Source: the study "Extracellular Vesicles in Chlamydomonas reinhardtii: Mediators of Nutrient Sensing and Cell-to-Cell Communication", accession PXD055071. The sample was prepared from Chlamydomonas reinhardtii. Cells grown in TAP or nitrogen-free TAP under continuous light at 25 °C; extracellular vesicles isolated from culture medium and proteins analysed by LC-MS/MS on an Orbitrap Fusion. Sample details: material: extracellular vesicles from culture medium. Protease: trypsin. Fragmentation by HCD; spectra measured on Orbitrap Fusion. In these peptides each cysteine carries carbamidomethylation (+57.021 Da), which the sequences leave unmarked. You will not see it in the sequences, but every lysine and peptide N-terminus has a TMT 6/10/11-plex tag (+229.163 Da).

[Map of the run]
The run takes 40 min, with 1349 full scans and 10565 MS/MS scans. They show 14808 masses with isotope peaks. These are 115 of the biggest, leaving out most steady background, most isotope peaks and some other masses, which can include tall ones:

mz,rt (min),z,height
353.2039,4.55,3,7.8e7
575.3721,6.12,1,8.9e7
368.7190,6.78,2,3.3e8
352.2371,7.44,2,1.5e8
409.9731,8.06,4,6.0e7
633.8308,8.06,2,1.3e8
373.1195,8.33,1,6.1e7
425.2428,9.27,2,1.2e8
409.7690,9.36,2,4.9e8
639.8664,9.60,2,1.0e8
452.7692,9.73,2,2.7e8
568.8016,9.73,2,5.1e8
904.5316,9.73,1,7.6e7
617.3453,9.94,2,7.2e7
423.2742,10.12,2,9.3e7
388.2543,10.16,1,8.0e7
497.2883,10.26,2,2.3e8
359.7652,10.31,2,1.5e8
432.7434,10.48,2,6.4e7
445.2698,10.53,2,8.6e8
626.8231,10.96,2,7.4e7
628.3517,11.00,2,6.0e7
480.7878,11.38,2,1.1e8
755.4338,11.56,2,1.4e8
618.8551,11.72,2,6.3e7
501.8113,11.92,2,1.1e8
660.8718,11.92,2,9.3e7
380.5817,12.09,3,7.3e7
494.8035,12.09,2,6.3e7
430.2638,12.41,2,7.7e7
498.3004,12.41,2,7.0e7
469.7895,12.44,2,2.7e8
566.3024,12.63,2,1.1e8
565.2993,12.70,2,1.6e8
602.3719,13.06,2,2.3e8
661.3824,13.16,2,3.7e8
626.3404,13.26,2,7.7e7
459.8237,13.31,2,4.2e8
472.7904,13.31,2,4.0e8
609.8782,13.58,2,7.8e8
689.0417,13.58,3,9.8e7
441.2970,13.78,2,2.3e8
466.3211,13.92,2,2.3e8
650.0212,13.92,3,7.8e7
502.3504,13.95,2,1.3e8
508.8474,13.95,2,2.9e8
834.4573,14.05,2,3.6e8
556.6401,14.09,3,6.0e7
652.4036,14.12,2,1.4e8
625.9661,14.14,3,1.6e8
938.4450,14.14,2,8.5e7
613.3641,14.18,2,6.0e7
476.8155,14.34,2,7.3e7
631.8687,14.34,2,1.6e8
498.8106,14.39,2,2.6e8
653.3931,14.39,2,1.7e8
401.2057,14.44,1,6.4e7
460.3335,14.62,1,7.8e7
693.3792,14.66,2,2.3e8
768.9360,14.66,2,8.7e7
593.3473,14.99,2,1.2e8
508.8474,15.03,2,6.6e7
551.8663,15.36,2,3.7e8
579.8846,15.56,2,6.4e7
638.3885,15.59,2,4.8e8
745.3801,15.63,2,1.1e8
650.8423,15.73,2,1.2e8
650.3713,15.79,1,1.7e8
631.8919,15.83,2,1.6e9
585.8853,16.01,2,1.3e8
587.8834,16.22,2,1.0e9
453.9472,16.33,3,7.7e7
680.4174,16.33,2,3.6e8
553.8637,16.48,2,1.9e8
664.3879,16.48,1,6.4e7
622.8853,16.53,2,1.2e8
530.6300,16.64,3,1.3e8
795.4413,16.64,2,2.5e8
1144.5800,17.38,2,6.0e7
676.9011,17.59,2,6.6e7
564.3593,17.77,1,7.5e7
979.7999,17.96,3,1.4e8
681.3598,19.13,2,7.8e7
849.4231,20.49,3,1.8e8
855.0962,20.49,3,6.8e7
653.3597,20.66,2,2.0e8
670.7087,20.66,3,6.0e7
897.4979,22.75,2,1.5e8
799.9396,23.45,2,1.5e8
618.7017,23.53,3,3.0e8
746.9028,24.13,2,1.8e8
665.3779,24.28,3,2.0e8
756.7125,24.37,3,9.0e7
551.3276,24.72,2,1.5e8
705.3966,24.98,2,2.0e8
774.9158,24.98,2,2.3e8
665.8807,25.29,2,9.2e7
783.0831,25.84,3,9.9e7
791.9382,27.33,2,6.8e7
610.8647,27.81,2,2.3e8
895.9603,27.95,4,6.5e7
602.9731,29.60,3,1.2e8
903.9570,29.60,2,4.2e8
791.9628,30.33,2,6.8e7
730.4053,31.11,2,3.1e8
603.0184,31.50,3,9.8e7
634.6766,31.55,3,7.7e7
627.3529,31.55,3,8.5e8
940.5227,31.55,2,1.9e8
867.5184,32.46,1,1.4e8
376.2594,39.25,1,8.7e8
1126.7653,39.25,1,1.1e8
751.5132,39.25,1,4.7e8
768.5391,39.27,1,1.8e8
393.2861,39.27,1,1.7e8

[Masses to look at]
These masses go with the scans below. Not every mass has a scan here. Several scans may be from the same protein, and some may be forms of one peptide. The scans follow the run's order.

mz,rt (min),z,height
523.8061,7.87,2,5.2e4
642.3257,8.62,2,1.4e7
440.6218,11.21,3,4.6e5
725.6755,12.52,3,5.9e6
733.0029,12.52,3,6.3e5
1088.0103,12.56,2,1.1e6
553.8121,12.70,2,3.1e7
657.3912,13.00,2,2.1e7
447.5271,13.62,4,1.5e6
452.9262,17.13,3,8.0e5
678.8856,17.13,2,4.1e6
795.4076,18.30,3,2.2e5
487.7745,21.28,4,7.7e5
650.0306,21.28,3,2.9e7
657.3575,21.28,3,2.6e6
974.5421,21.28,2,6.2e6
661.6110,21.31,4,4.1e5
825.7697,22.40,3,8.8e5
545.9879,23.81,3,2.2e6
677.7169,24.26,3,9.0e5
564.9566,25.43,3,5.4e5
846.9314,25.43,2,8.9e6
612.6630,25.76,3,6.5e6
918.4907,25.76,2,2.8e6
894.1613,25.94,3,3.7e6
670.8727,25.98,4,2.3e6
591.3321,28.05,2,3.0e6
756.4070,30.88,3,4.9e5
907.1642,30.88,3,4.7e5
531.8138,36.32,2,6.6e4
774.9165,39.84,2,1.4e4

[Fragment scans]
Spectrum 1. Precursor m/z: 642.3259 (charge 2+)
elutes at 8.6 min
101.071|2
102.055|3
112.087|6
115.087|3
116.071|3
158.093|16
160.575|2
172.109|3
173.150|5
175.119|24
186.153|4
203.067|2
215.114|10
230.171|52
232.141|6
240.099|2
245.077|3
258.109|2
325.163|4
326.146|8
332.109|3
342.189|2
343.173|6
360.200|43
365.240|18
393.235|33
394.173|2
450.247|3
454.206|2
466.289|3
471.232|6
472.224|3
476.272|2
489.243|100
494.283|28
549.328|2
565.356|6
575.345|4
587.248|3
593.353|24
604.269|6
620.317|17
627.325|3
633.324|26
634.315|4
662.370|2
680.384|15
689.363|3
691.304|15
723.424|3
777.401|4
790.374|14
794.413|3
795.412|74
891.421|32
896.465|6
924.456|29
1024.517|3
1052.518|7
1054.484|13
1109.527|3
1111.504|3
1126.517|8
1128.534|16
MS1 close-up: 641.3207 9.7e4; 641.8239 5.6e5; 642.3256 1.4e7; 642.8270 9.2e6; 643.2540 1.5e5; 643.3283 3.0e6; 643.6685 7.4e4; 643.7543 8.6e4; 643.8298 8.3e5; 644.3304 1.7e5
Best candidate: YTVSDEQGR
Confidence in the match: secure
Protein: Polycystin cation channel PKD1/PKD2 domain-containing protein (CHLRE_13g569550v5, A0A2K3CZJ6)
Identified fragments: 101.071 is imm. Q, 102.055 is imm. E, 112.087 is imm. R-NH3, 158.093 is y1-NH3, 175.119 is y1, 203.067 is int. SD, 215.114 is y2-NH3, 230.171 is intact tag, 232.141 is y2, 240.099 is int. EQ-H2O, 245.077 is int. DE, 258.109 is int. EQ, 332.109 is int. SDE, 342.189 is y3-H2O, 343.173 is y3-NH3, 360.200 is y3, 365.240 is a1, 393.235 is b1, 466.289 is a2, 471.232 is y4-H2O, 476.272 is b2-H2O, 489.243 is y4, 494.283 is b2, 565.356 is a3, 575.345 is b3-H2O, 587.248 is y5-NH3, 593.353 is b3, 604.269 is y5, 633.324 is prec-H2O++, 662.370 is b4-H2O, 680.384 is b4, 691.304 is y6, 777.401 is b5-H2O, 790.374 is y7, 795.412 is b5, 891.421 is y8, 896.465 is a6, 924.456 is b6, 1024.517 is a7, 1052.518 is b7, 1109.527 is b8

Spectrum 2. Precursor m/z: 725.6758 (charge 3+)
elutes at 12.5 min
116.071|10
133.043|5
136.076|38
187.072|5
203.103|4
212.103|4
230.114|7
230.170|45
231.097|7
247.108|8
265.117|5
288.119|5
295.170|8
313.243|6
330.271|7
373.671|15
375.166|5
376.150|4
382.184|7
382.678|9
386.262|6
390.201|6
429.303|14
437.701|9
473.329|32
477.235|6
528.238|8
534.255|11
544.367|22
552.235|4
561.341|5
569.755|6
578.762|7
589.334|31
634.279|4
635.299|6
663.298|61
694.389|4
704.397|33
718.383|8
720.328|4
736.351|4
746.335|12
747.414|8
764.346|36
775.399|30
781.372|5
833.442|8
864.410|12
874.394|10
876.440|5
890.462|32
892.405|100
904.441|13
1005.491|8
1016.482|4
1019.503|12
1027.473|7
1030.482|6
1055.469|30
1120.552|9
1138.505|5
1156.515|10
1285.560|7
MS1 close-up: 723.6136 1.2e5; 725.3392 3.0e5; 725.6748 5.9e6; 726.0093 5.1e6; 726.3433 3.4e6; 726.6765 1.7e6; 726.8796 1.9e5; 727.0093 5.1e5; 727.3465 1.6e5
Best candidate: CSGETQYTEGECAKP
Confidence in the match: secure
Protein: Kazal-like domain-containing protein (CHLRE_17g731800v5, A0A2K3CR10)
Identified fragments: 116.071 is y1, 133.043 is imm. C(cam), 136.076 is imm. Y, 187.072 is int. GE, 203.103 is int. ET-CO, 212.103 is int. TQ-H2O, 230.114 is int. TQ, 230.170 is intact tag, 231.097 is int. ET, 247.108 is int. YT-H2O, 265.117 is int. YT, 288.119 is int. GET, 390.201 is b1, 429.303 is int. AK, 473.329 is y2, 477.235 is b2, 534.255 is b3, 544.367 is y3, 589.334 is int. CAK, 635.299 is a4, 663.298 is b4, 704.397 is y4, 736.351 is a5, 746.335 is b5-H2O, 764.346 is b5, 833.442 is y5, 864.410 is a6, 874.394 is b6-H2O, 890.462 is y6, 892.405 is b6, 1019.503 is y7, 1027.473 is a7, 1030.482 is b14++, 1055.469 is b7, 1120.552 is y8, 1138.505 is b8-H2O, 1156.515 is b8, 1285.560 is b9

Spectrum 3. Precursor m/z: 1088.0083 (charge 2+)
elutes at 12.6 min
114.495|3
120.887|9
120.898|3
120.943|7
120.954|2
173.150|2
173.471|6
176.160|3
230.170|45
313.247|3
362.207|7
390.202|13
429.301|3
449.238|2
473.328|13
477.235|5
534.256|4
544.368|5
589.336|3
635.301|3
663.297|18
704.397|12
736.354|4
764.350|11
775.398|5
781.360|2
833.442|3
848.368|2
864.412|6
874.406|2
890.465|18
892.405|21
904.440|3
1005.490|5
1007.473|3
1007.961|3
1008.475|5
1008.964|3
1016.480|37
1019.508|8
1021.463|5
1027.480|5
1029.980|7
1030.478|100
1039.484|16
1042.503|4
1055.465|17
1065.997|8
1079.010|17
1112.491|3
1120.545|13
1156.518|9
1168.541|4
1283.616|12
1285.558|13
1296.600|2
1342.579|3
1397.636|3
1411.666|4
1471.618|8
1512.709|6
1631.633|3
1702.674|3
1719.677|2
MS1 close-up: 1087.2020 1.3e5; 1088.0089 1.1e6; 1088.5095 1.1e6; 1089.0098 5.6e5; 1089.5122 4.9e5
The same neutral mass as scan 2, in a different charge state and at about the same time. The peaks in common include scan 2's b14++, y2, y3, y4, y5, y6, y7 and y8.
Best candidate: CSGETQYTEGECAKP
Confidence in the match: secure
Protein: Kazal-like domain-containing protein (CHLRE_17g731800v5, A0A2K3CR10)
Identified fragments: 230.170 is intact tag, 362.207 is a1, 390.202 is b1, 429.301 is int. AK, 449.238 is a2, 473.328 is y2, 477.235 is b2, 534.256 is b3, 544.368 is y3, 589.336 is int. CAK, 635.301 is a4, 663.297 is b4, 704.397 is y4, 736.354 is a5, 764.350 is b5, 833.442 is y5, 864.412 is a6, 874.406 is b6-H2O, 890.465 is y6, 892.405 is b6, 1019.508 is y7, 1021.463 is b14-H2O++, 1027.480 is a7, 1030.478 is b14++, 1055.465 is b7, 1079.010 is prec-H2O++, 1120.545 is y8, 1156.518 is b8, 1283.616 is y9, 1285.558 is b9, 1342.579 is b10, 1411.666 is y10, 1471.618 is b11, 1512.709 is y11, 1631.633 is b12, 1702.674 is b13

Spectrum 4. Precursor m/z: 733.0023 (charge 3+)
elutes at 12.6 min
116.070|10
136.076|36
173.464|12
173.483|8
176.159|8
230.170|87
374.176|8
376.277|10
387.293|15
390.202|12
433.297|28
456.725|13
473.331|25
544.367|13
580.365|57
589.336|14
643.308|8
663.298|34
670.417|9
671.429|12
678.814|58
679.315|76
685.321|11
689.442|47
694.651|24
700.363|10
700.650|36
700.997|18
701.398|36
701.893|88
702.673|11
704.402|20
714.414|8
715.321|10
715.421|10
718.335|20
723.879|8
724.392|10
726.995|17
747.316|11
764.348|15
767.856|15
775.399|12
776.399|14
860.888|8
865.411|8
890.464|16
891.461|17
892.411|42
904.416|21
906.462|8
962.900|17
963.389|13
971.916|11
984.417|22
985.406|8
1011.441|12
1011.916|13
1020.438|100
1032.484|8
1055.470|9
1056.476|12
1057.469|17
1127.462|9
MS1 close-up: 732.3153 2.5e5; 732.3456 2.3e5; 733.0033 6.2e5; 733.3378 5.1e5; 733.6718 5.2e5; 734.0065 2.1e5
Against scan 2, the neutral mass is about 21.98 Da heavier. The peaks in common include scan 2's b5, b6, b7, y1, y2, y3, y4 and y6.
Best candidate: CSGETQYTEGECAKP and a sodium ion in place of a proton (+21.982 Da), position not fixed by the fragments
Confidence in the match: probable
Protein: Kazal-like domain-containing protein (CHLRE_17g731800v5, A0A2K3CR10)
Identified fragments: 116.070 is y1, 136.076 is imm. Y, 230.170 is intact tag, 390.202 is b1, 473.331 is y2, 544.367 is y3, 589.336 is int. CAK, 663.298 is b4, 704.402 is y4, 726.995 is prec-H2O+++, 764.348 is b5, 767.856 is y11++, 860.888 is y13++, 890.464 is y6, 891.461 is y6 M+1, 892.411 is b6, 904.416 is y14++, 1055.470 is b7, 1056.476 is b7 M+1

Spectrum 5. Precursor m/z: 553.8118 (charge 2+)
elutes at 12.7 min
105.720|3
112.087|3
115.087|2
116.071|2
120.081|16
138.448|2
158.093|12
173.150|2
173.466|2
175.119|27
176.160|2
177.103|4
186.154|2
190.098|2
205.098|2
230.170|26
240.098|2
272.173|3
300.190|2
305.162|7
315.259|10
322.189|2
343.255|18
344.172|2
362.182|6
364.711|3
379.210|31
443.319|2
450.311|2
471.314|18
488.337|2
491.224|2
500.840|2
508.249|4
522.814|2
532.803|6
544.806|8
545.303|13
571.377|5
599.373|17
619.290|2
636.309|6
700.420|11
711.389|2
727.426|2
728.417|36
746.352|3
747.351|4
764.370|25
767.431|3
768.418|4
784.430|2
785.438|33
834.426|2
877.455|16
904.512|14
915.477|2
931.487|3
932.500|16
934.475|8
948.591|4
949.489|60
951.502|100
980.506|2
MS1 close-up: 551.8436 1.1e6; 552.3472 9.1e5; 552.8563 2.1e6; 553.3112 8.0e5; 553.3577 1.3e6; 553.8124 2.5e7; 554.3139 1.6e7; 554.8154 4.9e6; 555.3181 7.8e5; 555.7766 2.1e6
Best candidate: LQQEGFR
Confidence in the match: probable
Protein: Polycystin cation channel PKD1/PKD2 domain-containing protein (CHLRE_13g569550v5, A0A2K3CZJ6)
Identified fragments: 112.087 is imm. R-NH3, 120.081 is imm. F, 158.093 is y1-NH3, 175.119 is y1, 177.103 is int. GF-CO, 205.098 is int. GF, 230.170 is intact tag, 305.162 is y2-NH3, 315.259 is a1, 322.189 is y2, 343.255 is b1, 362.182 is y3-NH3, 379.210 is y3, 443.319 is a2, 471.314 is b2, 491.224 is y4-NH3, 508.249 is y4, 544.806 is prec-H2O++, 545.303 is prec-NH3++, 571.377 is a3, 599.373 is b3, 619.290 is y5-NH3, 636.309 is y5, 700.420 is a4, 711.389 is b4-NH3, 728.417 is b4, 746.352 is y6-H2O, 747.351 is y6-NH3, 764.370 is y6, 767.431 is b5-H2O, 785.438 is b5, 904.512 is a6, 915.477 is b6-NH3, 932.500 is b6

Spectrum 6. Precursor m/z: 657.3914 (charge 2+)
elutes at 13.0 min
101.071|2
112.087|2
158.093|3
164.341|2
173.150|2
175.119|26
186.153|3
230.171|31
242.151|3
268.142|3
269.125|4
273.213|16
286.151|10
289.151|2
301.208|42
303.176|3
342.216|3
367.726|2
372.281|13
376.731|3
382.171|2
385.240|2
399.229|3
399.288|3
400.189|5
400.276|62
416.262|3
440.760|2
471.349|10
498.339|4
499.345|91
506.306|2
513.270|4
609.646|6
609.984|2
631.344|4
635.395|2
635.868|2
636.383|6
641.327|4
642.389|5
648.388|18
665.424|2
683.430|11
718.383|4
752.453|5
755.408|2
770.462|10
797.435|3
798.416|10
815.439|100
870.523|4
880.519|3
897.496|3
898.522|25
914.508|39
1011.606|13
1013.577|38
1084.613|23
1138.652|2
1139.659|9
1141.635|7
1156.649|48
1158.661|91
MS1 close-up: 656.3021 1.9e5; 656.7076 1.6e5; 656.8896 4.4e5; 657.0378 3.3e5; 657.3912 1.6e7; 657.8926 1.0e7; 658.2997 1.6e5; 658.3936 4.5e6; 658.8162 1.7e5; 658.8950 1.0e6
Best candidate: AVVPSSQLQR
Confidence in the match: secure
Protein: Polycystin cation channel PKD1/PKD2 domain-containing protein (CHLRE_13g569550v5, A0A2K3CZJ6)
Identified fragments: 101.071 is imm. Q, 112.087 is imm. R-NH3, 158.093 is y1-NH3, 175.119 is y1, 230.171 is intact tag, 242.151 is int. QL, 273.213 is a1, 286.151 is y2-NH3, 301.208 is b1, 303.176 is y2, 372.281 is a2, 400.276 is b2, 416.262 is y3, 471.349 is a3, 499.345 is b3, 513.270 is int. PSSQL, 641.327 is int. PSSQLQ, 648.388 is prec-H2O++, 665.424 is b5-H2O, 683.430 is b5, 718.383 is y6, 752.453 is b6-H2O, 770.462 is b6, 797.435 is y7-H2O, 798.416 is y7-NH3, 815.439 is y7, 870.523 is a7, 880.519 is b7-H2O, 898.522 is b7, 914.508 is y8, 1011.606 is b8, 1013.577 is y9, 1139.659 is b9

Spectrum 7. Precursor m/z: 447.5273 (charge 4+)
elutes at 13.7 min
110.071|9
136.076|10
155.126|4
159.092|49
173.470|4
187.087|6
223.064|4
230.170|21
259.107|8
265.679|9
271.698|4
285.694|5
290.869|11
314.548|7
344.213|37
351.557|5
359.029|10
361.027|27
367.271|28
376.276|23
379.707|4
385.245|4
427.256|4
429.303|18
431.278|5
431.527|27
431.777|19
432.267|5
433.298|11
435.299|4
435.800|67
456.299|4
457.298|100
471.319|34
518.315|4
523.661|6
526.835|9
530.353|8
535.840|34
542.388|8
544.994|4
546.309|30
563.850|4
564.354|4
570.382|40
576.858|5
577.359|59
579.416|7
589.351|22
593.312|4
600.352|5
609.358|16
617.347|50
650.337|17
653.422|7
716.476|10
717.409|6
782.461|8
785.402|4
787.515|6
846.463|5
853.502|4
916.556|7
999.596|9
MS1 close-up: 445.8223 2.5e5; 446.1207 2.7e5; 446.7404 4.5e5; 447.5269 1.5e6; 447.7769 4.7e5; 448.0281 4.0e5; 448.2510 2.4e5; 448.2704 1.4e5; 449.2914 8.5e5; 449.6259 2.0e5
Best candidate: NLIM[Oxidation]EAHKK
Confidence in the match: secure
Protein: L-amino acid oxidase catalytic subunit M[alpha] (LAO1, O04923)
Identified fragments: 110.071 is imm. H, 230.170 is intact tag, 290.869 is y3+++, 314.548 is y4+++, 344.213 is b1, 367.271 is y2++, 376.276 is y1, 429.303 is a2, 431.527 is prec-CH4SO++++, 431.777 is prec-CH4SO++++ M+1, 435.800 is y3++, 457.298 is b2, 471.319 is y4++, 526.835 is y5-H2O++, 535.840 is y5++, 542.388 is a3, 570.382 is b3, 577.359 is y6-CH4SO++, 600.352 is y6-H2O++, 609.358 is y6++, 653.422 is b4-CH4SO, 782.461 is b5-CH4SO, 846.463 is b5, 853.502 is b6-CH4SO

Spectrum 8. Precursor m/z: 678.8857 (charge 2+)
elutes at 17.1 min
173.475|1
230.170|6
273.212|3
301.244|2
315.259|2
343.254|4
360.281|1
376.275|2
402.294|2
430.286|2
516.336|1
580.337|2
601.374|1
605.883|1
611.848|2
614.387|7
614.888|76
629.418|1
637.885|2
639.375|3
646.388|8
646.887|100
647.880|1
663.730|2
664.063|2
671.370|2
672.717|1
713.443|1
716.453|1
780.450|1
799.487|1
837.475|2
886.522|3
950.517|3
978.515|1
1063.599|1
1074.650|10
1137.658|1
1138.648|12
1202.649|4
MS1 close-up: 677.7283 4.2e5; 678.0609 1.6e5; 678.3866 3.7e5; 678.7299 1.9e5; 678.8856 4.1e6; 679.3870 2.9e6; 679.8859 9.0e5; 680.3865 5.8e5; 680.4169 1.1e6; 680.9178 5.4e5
Best candidate: LSM[Oxidation]SLGM[Oxidation]K
Confidence in the match: probable
Protein: L-amino acid oxidase catalytic subunit M[alpha] (LAO1, O04923)
Identified fragments: 230.170 is intact tag, 315.259 is a1, 343.254 is b1, 376.275 is y1, 402.294 is a2, 430.286 is b2, 516.336 is y3-CH4SO, 580.337 is y3, 629.418 is y4-CH4SO, 646.887 is prec-CH4SO++, 713.443 is b5-CH4SO, 716.453 is y5-CH4SO, 780.450 is y5, 950.517 is y7-CH4SO

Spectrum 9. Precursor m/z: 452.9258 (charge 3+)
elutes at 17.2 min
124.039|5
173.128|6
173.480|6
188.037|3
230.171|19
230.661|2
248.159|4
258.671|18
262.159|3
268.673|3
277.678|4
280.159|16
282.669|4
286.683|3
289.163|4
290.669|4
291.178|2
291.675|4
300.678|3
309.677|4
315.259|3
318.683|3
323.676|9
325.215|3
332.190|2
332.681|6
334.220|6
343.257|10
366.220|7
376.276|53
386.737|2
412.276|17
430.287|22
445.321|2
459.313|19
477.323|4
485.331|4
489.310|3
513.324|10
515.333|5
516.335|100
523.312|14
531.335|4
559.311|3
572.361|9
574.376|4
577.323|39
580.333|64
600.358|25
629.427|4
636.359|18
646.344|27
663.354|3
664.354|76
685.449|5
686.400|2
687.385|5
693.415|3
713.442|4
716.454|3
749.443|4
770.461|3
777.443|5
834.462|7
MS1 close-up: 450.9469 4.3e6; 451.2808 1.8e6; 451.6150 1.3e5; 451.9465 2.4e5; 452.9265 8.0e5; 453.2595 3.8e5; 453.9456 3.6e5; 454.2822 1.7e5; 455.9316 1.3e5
Same neutral mass as scan 8, in a different charge state and at about the same time. Recurring here: scan 8's b1, b2, y1 and y3.
Best candidate: LSM[Oxidation]SLGM[Oxidation]K
Confidence in the match: secure
Protein: L-amino acid oxidase catalytic subunit M[alpha] (LAO1, O04923)
Identified fragments: 230.171 is intact tag, 258.671 is y3-CH4SO++, 262.159 is y2++, 290.669 is y3++, 315.259 is a1, 343.257 is b1, 376.276 is y1, 412.276 is b2-H2O, 430.287 is b2, 459.313 is y2-CH4SO, 513.324 is b3-CH4SO, 516.335 is y3-CH4SO, 523.312 is y2, 559.311 is b3-H2O, 577.323 is b3, 580.333 is y3, 600.358 is b4-CH4SO, 636.359 is a4, 646.344 is b4-H2O, 664.354 is b4, 693.415 is y4, 713.442 is b5-CH4SO, 716.454 is y5-CH4SO, 749.443 is a5, 770.461 is b6-CH4SO, 777.443 is b5, 834.462 is b6

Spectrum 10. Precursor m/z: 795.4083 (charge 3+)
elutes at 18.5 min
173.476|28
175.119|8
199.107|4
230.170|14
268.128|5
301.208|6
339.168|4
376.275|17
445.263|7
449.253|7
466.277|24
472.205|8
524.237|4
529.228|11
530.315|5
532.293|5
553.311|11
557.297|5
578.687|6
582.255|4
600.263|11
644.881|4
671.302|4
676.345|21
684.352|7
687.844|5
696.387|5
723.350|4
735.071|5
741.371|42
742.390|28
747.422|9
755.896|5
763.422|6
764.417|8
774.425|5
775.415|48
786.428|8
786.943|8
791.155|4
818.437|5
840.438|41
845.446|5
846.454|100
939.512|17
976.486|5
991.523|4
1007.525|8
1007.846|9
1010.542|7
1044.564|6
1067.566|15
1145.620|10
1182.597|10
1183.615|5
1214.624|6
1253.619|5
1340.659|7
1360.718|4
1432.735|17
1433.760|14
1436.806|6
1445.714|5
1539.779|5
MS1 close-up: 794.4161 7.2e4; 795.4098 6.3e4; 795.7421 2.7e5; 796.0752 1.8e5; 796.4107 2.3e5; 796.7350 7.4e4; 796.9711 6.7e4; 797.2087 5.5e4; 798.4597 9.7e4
Best candidate: SSQSGVAPTSADGAVVGMSPPPR
Confidence in the match: secure
Protein: Polycystin cation channel PKD1/PKD2 domain-containing protein (CHLRE_13g569550v5, A0A2K3CZJ6)
Identified fragments: 175.119 is y1, 199.107 is int. PT, 230.170 is intact tag, 449.253 is y4-NH3, 466.277 is y4, 472.205 is int. PTSAD, 529.228 is int. PTSADG, 532.293 is b3, 553.311 is y5, 676.345 is b5, 684.352 is y6, 723.350 is y7-H2O, 741.371 is y7, 747.422 is a6, 775.415 is b6, 840.438 is y8, 846.454 is b7, 939.512 is y9, 1010.542 is y10, 1044.564 is b9, 1067.566 is y11, 1182.597 is y12, 1253.619 is y13, 1340.659 is y14, 1445.714 is b14

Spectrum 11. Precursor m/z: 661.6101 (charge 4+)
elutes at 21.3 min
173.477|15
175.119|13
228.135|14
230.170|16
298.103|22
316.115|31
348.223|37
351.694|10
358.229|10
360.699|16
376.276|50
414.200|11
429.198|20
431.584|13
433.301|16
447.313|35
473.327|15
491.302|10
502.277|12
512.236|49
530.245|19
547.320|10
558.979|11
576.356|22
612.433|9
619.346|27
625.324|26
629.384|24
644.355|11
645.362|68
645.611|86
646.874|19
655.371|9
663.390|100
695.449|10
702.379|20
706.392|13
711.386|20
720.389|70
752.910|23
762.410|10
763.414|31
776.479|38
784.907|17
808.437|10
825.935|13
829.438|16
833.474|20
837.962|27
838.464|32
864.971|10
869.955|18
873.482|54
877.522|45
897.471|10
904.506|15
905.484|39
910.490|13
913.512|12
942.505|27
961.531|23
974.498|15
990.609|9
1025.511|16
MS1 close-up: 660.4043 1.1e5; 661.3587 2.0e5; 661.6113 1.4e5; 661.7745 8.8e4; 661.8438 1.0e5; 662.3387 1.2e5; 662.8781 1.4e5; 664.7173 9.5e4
Best candidate: QFNTIAGLM[Oxidation]EGTARPDYKR with an M+1 precursor
Confidence in the match: secure
Protein: H(+)-exporting diphosphatase (CHLRE_09g394436v5, A8J0B0)
Identified fragments: 175.119 is y1, 230.170 is intact tag, 348.223 is y3++, 358.229 is b1, 431.584 is y9+++, 619.346 is b3, 645.362 is prec-CH4SO++++, 645.611 is prec-CH4SO++++ M+1, 646.874 is y9++, 695.449 is y3, 702.379 is b4-H2O, 711.386 is y10++, 720.389 is b4, 752.910 is y11-CH4SO++, 762.410 is y18+++, 784.907 is y11++, 833.474 is b5, 837.962 is y13-CH4SO++, 838.464 is y13-CH4SO++ M+1, 869.955 is y13++, 873.482 is y14-CH4SO++, 904.506 is b6, 905.484 is y14++, 961.531 is b7, 974.498 is b16++

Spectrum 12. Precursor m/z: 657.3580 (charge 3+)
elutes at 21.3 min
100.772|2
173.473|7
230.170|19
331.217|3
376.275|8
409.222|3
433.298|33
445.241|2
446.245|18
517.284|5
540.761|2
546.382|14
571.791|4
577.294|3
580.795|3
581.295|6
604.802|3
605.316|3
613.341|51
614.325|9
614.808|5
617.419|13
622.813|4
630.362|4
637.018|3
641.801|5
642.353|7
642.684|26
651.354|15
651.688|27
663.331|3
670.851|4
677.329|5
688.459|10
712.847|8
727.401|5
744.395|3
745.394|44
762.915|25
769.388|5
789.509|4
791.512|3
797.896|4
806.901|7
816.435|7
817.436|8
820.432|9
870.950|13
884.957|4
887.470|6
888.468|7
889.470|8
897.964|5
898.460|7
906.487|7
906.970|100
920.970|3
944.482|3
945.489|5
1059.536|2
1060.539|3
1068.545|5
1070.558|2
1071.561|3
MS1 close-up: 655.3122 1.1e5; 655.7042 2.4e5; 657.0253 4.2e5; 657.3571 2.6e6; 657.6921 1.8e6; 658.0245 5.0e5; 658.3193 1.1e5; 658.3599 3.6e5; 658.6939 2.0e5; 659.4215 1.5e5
Best candidate: not identified

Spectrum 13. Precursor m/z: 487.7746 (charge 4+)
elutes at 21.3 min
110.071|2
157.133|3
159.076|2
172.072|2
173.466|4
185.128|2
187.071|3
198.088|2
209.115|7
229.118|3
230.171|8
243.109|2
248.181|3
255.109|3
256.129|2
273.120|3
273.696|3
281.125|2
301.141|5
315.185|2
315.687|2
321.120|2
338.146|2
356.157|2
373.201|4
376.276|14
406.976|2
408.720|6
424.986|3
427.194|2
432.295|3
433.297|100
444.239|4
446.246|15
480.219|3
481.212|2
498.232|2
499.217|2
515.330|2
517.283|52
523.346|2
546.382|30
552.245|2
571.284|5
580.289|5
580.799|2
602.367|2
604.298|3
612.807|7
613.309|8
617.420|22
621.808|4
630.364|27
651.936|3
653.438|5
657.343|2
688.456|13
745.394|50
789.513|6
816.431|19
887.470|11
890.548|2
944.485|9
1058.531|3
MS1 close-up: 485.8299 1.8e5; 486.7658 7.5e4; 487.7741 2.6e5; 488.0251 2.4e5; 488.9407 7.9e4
Best candidate: TDALDAAGNTTAAIGK
Confidence in the match: secure
Protein: H(+)-exporting diphosphatase (CHLRE_09g394436v5, A8J0B0)
Identified fragments: 157.133 is int. AL-CO, 159.076 is int. DA-CO, 172.072 is int. GN, 185.128 is int. AL, 187.071 is int. DA, 229.118 is int. LD, 230.171 is intact tag, 243.109 is int. AGN, 255.109 is int. GNT-H2O, 273.120 is int. GNT, 273.696 is y3++, 376.276 is y1, 433.297 is y2, 446.246 is b2, 517.283 is b3, 546.382 is y3, 602.367 is a4, 617.420 is y4, 630.364 is b4, 688.456 is y5, 745.394 is b5, 816.431 is b6, 887.470 is b7, 890.548 is y7, 944.485 is b8, 1058.531 is b9

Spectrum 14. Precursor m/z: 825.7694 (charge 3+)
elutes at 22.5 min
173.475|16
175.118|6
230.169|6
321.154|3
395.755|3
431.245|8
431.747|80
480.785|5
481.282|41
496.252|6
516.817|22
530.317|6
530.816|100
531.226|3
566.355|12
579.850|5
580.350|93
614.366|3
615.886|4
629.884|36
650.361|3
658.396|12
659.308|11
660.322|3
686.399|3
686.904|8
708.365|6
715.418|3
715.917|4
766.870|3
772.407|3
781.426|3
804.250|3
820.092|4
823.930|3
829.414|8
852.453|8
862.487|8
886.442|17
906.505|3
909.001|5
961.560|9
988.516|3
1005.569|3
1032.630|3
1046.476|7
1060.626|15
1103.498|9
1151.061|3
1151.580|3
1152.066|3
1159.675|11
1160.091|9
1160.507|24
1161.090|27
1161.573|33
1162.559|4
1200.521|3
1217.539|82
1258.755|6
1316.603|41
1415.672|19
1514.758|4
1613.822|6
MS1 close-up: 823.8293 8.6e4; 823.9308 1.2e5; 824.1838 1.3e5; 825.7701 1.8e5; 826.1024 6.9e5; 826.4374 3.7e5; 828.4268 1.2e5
Best candidate: KCDVVVVGGGCGGIYSAYR
Confidence in the match: secure
Protein: L-amino acid oxidase catalytic subunit M[alpha] (LAO1, O04923)
Identified fragments: 175.118 is y1, 230.169 is intact tag, 321.154 is y2-NH3, 431.747 is b3++, 481.282 is b4++, 496.252 is y4, 530.816 is b5++, 580.350 is b6++, 629.884 is b7++, 658.396 is b8++, 659.308 is y5, 686.904 is b9++, 715.418 is b10++, 715.917 is b10++ M+1, 772.407 is y6, 820.092 is prec-NH3+++, 829.414 is y7, 852.453 is b13++, 862.487 is b3, 886.442 is y8, 909.001 is b14++, 961.560 is b4, 1032.630 is a5, 1046.476 is y9, 1060.626 is b5, 1103.498 is y10, 1160.507 is y11, 1200.521 is y12-NH3, 1217.539 is y12, 1258.755 is b7, 1316.603 is y13, 1415.672 is y14, 1514.758 is y15, 1613.822 is y16

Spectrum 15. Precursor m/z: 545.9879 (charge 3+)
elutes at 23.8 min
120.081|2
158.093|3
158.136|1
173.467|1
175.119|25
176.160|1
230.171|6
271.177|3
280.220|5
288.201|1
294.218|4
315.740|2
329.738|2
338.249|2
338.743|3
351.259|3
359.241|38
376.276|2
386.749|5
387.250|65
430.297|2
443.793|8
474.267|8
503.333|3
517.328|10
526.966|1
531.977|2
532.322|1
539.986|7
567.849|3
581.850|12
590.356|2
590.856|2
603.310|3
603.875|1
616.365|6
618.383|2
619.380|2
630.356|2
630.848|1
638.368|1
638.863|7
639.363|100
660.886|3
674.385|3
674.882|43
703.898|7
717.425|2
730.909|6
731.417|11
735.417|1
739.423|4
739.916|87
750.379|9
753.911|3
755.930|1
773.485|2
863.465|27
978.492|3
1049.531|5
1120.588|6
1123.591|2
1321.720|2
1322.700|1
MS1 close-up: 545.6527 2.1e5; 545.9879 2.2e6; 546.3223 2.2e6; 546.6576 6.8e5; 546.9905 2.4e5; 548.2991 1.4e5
Best candidate: KADIFEDAIR
Confidence in the match: secure
Protein: Transmembrane 9 superfamily member (CHLRE_14g611850v5, A8JAK4)
Identified fragments: 120.081 is imm. F, 158.093 is y1-NH3, 175.119 is y1, 230.171 is intact tag, 271.177 is y2-NH3, 288.201 is y2, 294.218 is b1++, 329.738 is b2++, 359.241 is y3, 387.250 is b3++, 443.793 is b4++, 474.267 is y4, 517.328 is b5++, 539.986 is prec-H2O+++, 581.850 is b6++, 603.310 is y5, 630.356 is b7-H2O++, 630.848 is b7-NH3++, 639.363 is b7++, 674.882 is b8++, 731.417 is b9++, 750.379 is y6, 773.485 is b3, 863.465 is y7, 978.492 is y8, 1049.531 is y9

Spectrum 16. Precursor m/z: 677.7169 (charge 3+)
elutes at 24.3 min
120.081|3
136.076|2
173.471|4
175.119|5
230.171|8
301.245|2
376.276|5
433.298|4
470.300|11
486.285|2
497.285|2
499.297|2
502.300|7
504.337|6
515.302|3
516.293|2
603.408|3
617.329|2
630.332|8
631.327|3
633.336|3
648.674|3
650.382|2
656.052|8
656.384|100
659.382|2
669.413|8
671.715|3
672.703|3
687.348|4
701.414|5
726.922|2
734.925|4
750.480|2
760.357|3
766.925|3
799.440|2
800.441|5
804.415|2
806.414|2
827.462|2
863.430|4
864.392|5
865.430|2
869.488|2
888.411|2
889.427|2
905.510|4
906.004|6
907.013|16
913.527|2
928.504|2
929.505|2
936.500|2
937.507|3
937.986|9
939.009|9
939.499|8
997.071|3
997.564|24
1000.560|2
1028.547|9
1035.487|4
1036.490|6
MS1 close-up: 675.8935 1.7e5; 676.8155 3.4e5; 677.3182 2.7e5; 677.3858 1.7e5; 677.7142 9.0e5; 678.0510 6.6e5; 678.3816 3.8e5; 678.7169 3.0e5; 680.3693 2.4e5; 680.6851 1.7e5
Best candidate: GLDDGLLDM[Oxidation]KPGGIR
Confidence in the match: secure
Protein: peptidylprolyl isomerase (CHLRE_12g530300v5, A8IW09)
Identified fragments: 175.119 is y1, 230.171 is intact tag, 470.300 is y7-CH4SO++, 497.285 is b3-H2O, 499.297 is y5, 502.300 is y7++, 515.302 is b3, 630.332 is b4, 656.384 is prec-CH4SO+++, 669.413 is y11-CH4SO++, 671.715 is prec-H2O+++, 687.348 is b5, 701.414 is y11++, 766.925 is b10++, 800.441 is b6, 913.527 is b7, 1028.547 is b8

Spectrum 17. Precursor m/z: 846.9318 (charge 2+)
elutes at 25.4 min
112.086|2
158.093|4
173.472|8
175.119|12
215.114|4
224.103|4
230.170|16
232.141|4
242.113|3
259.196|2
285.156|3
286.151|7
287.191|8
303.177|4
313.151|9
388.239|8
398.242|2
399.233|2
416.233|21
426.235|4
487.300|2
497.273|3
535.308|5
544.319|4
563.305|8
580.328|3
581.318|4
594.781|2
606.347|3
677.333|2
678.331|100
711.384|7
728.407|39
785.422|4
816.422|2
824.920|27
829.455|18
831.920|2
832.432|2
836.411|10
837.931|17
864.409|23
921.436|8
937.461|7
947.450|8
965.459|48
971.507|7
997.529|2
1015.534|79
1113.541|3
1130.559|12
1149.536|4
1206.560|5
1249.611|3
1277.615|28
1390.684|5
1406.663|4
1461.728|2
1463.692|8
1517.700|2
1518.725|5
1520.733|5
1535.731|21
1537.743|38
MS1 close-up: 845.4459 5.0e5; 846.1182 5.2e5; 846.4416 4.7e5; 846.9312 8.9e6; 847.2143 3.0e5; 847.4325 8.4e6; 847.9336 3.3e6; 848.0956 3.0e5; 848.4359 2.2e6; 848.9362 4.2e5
Best candidate: GEFDWTPSGAIAGR
Confidence in the match: secure
Protein: Polycystin cation channel PKD1/PKD2 domain-containing protein (CHLRE_13g569550v5, A0A2K3CZJ6)
Identified fragments: 112.086 is imm. R-NH3, 158.093 is y1-NH3, 175.119 is y1, 215.114 is y2-NH3, 224.103 is int. PSG-H2O, 230.170 is intact tag, 232.141 is y2, 242.113 is int. PSG, 259.196 is a1, 286.151 is y3-NH3, 287.191 is b1, 303.177 is y3, 313.151 is int. PSGA, 388.239 is a2, 399.233 is y4-NH3, 416.233 is b2, 426.235 is int. PSGAI, 487.300 is y5, 497.273 is int. PSGAIA, 535.308 is a3, 544.319 is y6, 563.305 is b3, 678.331 is b4, 711.384 is y8-NH3, 728.407 is y8, 829.455 is y9, 836.411 is a5, 837.931 is prec-H2O++, 864.409 is b5, 937.461 is a6, 947.450 is b6-H2O, 965.459 is b6, 997.529 is y10-H2O, 1015.534 is y10, 1113.541 is y11-NH3, 1130.559 is y11, 1149.536 is b8, 1206.560 is b9, 1249.611 is a10, 1277.615 is b10, 1390.684 is b11, 1406.663 is y13, 1461.728 is b12

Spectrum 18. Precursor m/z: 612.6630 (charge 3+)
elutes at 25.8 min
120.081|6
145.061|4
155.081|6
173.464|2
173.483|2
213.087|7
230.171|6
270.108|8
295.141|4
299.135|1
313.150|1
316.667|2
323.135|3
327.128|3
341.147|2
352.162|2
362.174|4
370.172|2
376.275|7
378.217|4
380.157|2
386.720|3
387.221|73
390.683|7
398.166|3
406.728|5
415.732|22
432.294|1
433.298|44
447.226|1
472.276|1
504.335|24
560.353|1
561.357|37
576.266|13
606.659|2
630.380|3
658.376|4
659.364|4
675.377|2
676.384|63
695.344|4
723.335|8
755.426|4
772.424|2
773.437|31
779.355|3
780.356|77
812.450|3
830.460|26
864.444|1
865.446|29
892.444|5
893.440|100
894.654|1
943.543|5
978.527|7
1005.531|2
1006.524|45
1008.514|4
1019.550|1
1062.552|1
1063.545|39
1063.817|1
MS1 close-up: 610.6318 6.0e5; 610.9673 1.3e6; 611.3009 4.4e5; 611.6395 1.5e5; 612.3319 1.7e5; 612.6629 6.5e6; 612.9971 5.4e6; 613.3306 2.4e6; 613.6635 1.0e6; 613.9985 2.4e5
Best candidate: GECFGLLGPN[Deamidated]GAGK
Confidence in the match: secure
Protein: ABC transporter domain-containing protein (CHLRE_14g618400v5, A0A2K3CXR7)
Identified fragments: 120.081 is imm. F, 155.081 is int. GP, 213.087 is int. PN[Deamidated], 230.171 is intact tag, 270.108 is int. GPN[Deamidated], 327.128 is int. GPN[Deamidated]G, 341.147 is int. PN[Deamidated]GA, 376.275 is y1, 387.221 is y6++, 398.166 is int. PN[Deamidated]GAG, 415.732 is y7++, 433.298 is y2, 472.276 is y8++, 504.335 is y3, 561.357 is y4, 576.266 is b3, 606.659 is prec-H2O+++, 659.364 is y5-NH3, 676.384 is y5, 695.344 is a4, 723.335 is b4, 773.437 is y6, 780.356 is b5, 830.460 is y7, 865.446 is a6, 893.440 is b6, 943.543 is y8, 978.527 is a7, 1006.524 is b7, 1063.545 is b8

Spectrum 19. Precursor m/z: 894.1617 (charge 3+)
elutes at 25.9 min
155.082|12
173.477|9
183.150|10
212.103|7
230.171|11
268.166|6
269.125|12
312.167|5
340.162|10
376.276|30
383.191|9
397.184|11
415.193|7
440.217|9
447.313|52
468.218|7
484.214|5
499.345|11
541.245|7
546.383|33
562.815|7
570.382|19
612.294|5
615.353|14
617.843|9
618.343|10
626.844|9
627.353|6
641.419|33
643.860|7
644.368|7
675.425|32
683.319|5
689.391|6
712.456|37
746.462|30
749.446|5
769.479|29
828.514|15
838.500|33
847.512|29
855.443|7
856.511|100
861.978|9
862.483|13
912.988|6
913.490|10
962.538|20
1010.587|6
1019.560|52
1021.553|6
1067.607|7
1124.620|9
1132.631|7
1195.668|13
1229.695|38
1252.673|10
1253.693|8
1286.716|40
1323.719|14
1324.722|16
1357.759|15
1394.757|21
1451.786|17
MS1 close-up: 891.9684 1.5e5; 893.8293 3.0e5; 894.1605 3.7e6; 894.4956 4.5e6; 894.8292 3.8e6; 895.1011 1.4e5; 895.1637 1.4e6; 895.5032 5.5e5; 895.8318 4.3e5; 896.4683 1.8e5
Best candidate: VGLAAAGSPGGGAGAAGPLGDTAEVAK
Confidence in the match: secure
Protein: Polycystin cation channel PKD1/PKD2 domain-containing protein (CHLRE_13g569550v5, A0A2K3CZJ6)
Identified fragments: 155.082 is int. PG, 212.103 is int. PGG, 230.171 is intact tag, 268.166 is int. GPL, 269.125 is int. PGGG, 340.162 is int. PGGGA, 376.276 is y1, 383.191 is int. PLGD, 397.184 is int. PGGGAG, 447.313 is y2, 499.345 is b3, 546.383 is y3, 570.382 is b4, 615.353 is y10++, 641.419 is b5, 643.860 is y11++, 675.425 is y4, 712.456 is b6, 746.462 is y5, 769.479 is b7, 828.514 is a8, 838.500 is b8-H2O, 847.512 is y6, 856.511 is b8, 912.988 is y19++, 913.490 is y19++ M+1, 962.538 is y7, 1010.587 is b10, 1019.560 is y8, 1067.607 is b11, 1124.620 is b12, 1195.668 is b13, 1229.695 is y10, 1286.716 is y11, 1323.719 is b15, 1324.722 is b15 M+1, 1357.759 is y12, 1394.757 is b16, 1451.786 is b17

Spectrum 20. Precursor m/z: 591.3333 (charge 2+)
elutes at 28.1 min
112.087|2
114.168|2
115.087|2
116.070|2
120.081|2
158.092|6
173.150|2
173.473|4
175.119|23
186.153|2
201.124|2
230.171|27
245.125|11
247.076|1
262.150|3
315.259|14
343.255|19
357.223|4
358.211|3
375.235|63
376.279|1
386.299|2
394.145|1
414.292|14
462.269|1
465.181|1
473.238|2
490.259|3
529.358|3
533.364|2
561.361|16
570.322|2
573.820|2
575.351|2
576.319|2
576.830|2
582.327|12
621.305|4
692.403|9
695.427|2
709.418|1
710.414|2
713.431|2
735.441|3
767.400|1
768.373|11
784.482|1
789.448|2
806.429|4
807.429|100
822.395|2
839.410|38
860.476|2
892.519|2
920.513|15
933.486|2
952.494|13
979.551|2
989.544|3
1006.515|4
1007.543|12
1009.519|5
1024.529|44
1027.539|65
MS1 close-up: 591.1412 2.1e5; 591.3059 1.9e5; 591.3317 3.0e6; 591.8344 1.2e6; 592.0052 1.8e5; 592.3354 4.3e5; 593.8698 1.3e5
Best candidate: IAFMDLSR
Confidence in the match: secure
Protein: Peptidase S8/S53 domain-containing protein (CHLRE_19g750447v5, A0A2K3CND5)
Identified fragments: 112.087 is imm. R-NH3, 120.081 is imm. F, 158.092 is y1-NH3, 175.119 is y1, 201.124 is int. LS, 230.171 is intact tag, 245.125 is y2-NH3, 247.076 is int. MD, 262.150 is y2, 315.259 is a1, 343.255 is b1, 357.223 is y3-H2O, 358.211 is y3-NH3, 375.235 is y3, 386.299 is a2, 394.145 is int. FMD, 414.292 is b2, 465.181 is int. AFMD, 473.238 is y4-NH3, 490.259 is y4, 533.364 is a3, 561.361 is b3, 582.327 is prec-H2O++, 621.305 is y5, 692.403 is b4, 768.373 is y6, 807.429 is b5, 839.410 is y7, 892.519 is a6, 920.513 is b6, 979.551 is a7, 989.544 is b7-H2O, 1007.543 is b7

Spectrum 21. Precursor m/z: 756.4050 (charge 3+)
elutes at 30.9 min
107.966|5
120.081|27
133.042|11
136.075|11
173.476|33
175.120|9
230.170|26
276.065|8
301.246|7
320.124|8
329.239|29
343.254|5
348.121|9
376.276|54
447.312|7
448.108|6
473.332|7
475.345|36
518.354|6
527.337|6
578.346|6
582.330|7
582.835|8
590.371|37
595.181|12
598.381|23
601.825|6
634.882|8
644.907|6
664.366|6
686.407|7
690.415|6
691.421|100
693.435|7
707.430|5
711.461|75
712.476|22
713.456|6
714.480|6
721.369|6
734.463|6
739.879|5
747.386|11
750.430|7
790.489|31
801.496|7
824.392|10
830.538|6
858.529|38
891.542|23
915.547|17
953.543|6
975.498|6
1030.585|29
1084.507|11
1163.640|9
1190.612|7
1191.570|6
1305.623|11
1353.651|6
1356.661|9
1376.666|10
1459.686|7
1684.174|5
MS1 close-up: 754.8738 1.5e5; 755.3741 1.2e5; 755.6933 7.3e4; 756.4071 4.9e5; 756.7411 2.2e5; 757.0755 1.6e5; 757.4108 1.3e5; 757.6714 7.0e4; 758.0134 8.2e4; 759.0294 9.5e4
Best candidate: VPTALFGDCDATVTDVK
Confidence in the match: secure
Protein: RING-type domain-containing protein (CHLRE_16g651400v5, A0A2K3CSW3)
Identified fragments: 120.081 is imm. F, 133.042 is imm. C(cam), 230.170 is intact tag, 276.065 is int. DC, 301.246 is a1, 320.124 is int. FGD, 329.239 is b1, 376.276 is y1, 475.345 is y2, 527.337 is b3, 590.371 is y3, 598.381 is b4, 691.421 is y4, 711.461 is b5, 790.489 is y5, 830.538 is a6, 858.529 is b6, 891.542 is y6, 915.547 is b7, 1030.585 is b8, 1190.612 is b9, 1305.623 is b10, 1376.666 is b11

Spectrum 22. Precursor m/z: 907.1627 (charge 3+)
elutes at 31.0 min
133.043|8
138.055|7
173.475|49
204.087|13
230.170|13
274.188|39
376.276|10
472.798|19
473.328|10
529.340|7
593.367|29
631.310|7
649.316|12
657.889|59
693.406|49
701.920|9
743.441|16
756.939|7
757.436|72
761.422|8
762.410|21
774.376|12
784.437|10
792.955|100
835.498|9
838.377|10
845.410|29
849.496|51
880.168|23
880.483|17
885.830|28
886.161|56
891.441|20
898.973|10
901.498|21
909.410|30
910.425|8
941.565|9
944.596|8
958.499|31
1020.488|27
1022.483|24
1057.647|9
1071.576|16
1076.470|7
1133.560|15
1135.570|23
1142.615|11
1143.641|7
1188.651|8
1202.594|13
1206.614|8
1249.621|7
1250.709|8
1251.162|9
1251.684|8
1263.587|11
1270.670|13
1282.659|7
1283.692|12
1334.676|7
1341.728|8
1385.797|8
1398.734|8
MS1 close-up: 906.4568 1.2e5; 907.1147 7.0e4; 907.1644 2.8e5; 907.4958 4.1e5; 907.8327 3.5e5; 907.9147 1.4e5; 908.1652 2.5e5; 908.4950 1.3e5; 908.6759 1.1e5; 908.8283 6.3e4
Best candidate: DKLELQEAQALLAQM[Oxidation]SSDVR
Confidence in the match: secure
Protein: DUF1421 domain-containing protein (CHLRE_13g590650v5, A0A2K3D123)
Identified fragments: 230.170 is intact tag, 274.188 is y2, 472.798 is b4++, 529.340 is b5++, 593.367 is b6++, 657.889 is b7++, 693.406 is b8++, 757.436 is b9++, 774.376 is y7-CH4SO, 784.437 is b10-NH3++, 792.955 is b10++, 838.377 is y7, 845.410 is y8-CH4SO, 849.496 is b11++, 885.830 is prec-CH4SO+++, 886.161 is prec-CH4SO+++ M+1, 901.498 is prec-NH3+++, 909.410 is y8, 941.565 is b13++, 944.596 is b4, 958.499 is y9-CH4SO, 1022.483 is y9, 1071.576 is y10-CH4SO, 1135.570 is y10, 1142.615 is y11-CH4SO, 1206.614 is y11, 1270.670 is y12-CH4SO, 1334.676 is y12, 1385.797 is b8

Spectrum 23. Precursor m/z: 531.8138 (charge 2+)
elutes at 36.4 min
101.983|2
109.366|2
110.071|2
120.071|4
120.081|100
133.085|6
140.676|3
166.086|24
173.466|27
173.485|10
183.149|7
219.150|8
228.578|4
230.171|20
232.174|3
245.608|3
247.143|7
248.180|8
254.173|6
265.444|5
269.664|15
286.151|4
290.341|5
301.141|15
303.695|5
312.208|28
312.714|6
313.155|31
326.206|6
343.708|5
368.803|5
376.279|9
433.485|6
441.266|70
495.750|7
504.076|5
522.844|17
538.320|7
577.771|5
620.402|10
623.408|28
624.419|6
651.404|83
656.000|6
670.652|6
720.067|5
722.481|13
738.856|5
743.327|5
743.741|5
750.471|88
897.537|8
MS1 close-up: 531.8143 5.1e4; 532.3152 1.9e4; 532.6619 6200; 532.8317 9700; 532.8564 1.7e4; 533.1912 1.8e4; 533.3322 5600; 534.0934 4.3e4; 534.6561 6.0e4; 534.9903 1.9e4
Best candidate: PNPIVFF
Confidence in the match: probable
Protein: Peptidyl-prolyl cis-trans isomerase (CHLRE_01g002300v5, A8JD64)
Identified fragments: 120.081 is imm. F, 166.086 is y1, 219.150 is int. VF-CO, 230.171 is intact tag, 247.143 is int. VF, 313.155 is y2, 441.266 is b2, 538.320 is b3, 623.408 is a4, 651.404 is b4, 722.481 is a5, 750.471 is b5, 897.537 is b6

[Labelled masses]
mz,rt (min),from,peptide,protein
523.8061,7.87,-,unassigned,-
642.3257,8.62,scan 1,YTVSDEQGR,Polycystin cation channel PKD1/PKD2 domain-containing protein (A0A2K3CZJ6)
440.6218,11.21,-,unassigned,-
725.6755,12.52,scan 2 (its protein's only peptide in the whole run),CSGETQYTEGECAKP,Kazal-like domain-containing protein (A0A2K3CR10) (rests on one peptide)
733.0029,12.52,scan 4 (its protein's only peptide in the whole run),CSGETQYTEGECAKP with a sodium ion in place of a proton (+21.982 Da); the site is not settled,Kazal-like domain-containing protein (A0A2K3CR10) (rests on one peptide)
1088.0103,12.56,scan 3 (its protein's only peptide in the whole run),CSGETQYTEGECAKP,Kazal-like domain-containing protein (A0A2K3CR10) (rests on one peptide)
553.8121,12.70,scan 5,LQQEGFR,Polycystin cation channel PKD1/PKD2 domain-containing protein (A0A2K3CZJ6)
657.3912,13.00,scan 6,AVVPSSQLQR,Polycystin cation channel PKD1/PKD2 domain-containing protein (A0A2K3CZJ6)
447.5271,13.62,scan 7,NLIM[Oxidation]EAHKK,LAO1
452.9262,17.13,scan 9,LSM[Oxidation]SLGM[Oxidation]K,LAO1
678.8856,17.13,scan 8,LSM[Oxidation]SLGM[Oxidation]K,LAO1
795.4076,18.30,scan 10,SSQSGVAPTSADGAVVGMSPPPR,Polycystin cation channel PKD1/PKD2 domain-containing protein (A0A2K3CZJ6)
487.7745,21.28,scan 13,TDALDAAGNTTAAIGK,H(+)-exporting diphosphatase (A8J0B0)
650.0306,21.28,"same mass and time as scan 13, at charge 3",TDALDAAGNTTAAIGK,H(+)-exporting diphosphatase (A8J0B0)
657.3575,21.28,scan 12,unassigned,-
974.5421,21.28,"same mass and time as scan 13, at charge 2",TDALDAAGNTTAAIGK,H(+)-exporting diphosphatase (A8J0B0)
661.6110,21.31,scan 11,QFNTIAGLM[Oxidation]EGTARPDYKR with an M+1 precursor,H(+)-exporting diphosphatase (A8J0B0)
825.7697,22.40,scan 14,KCDVVVVGGGCGGIYSAYR,LAO1
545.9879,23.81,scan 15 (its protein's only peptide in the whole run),KADIFEDAIR,Transmembrane 9 superfamily member (A8JAK4) (rests on one peptide)
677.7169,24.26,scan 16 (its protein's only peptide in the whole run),GLDDGLLDM[Oxidation]KPGGIR,peptidylprolyl isomerase (A8IW09) (rests on one peptide)
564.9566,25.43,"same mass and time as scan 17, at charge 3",GEFDWTPSGAIAGR,Polycystin cation channel PKD1/PKD2 domain-containing protein (A0A2K3CZJ6)
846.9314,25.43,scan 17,GEFDWTPSGAIAGR,Polycystin cation channel PKD1/PKD2 domain-containing protein (A0A2K3CZJ6)
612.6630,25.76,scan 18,GECFGLLGPN[Deamidated]GAGK,ABC transporter domain-containing protein (A0A2K3CXR7)
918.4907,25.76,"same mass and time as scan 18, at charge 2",GECFGLLGPN[Deamidated]GAGK,ABC transporter domain-containing protein (A0A2K3CXR7)
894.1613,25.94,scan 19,VGLAAAGSPGGGAGAAGPLGDTAEVAK,Polycystin cation channel PKD1/PKD2 domain-containing protein (A0A2K3CZJ6)
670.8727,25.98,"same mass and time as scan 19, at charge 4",VGLAAAGSPGGGAGAAGPLGDTAEVAK,Polycystin cation channel PKD1/PKD2 domain-containing protein (A0A2K3CZJ6)
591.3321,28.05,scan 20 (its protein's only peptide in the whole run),IAFMDLSR,Peptidase S8/S53 domain-containing protein (A0A2K3CND5) (rests on one peptide)
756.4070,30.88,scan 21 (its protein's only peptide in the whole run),VPTALFGDCDATVTDVK,RING-type domain-containing protein (A0A2K3CSW3) (rests on one peptide)
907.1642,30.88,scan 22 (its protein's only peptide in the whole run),DKLELQEAQALLAQM[Oxidation]SSDVR,DUF1421 domain-containing protein (A0A2K3D123) (rests on one peptide)
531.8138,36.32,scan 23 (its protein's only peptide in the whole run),PNPIVFF,Peptidyl-prolyl cis-trans isomerase (A8JD64) (rests on one peptide)
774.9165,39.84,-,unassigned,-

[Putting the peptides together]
- Scans 1, 5, 6, 10, 17 and 19: 6 peptides of Polycystin cation channel PKD1/PKD2 domain-containing protein (CHLRE_13g569550v5, A0A2K3CZJ6). These scans cover residues 331-340, 2184-2192, 2679-2685, 3008-3021, 4112-4134 and 4262-4288 of its 4408 residues.
- Scans 7, 8, 9 and 14: 3 peptides of L-amino acid oxidase catalytic subunit M[alpha] (LAO1, O04923). These scans cover residues 51-69, 167-174 and 374-382 of its 560 residues.
- Scans 11 and 13: 2 peptides of H(+)-exporting diphosphatase (CHLRE_09g394436v5, A8J0B0). These scans cover residues 515-530 and 602-620 of its 763 residues.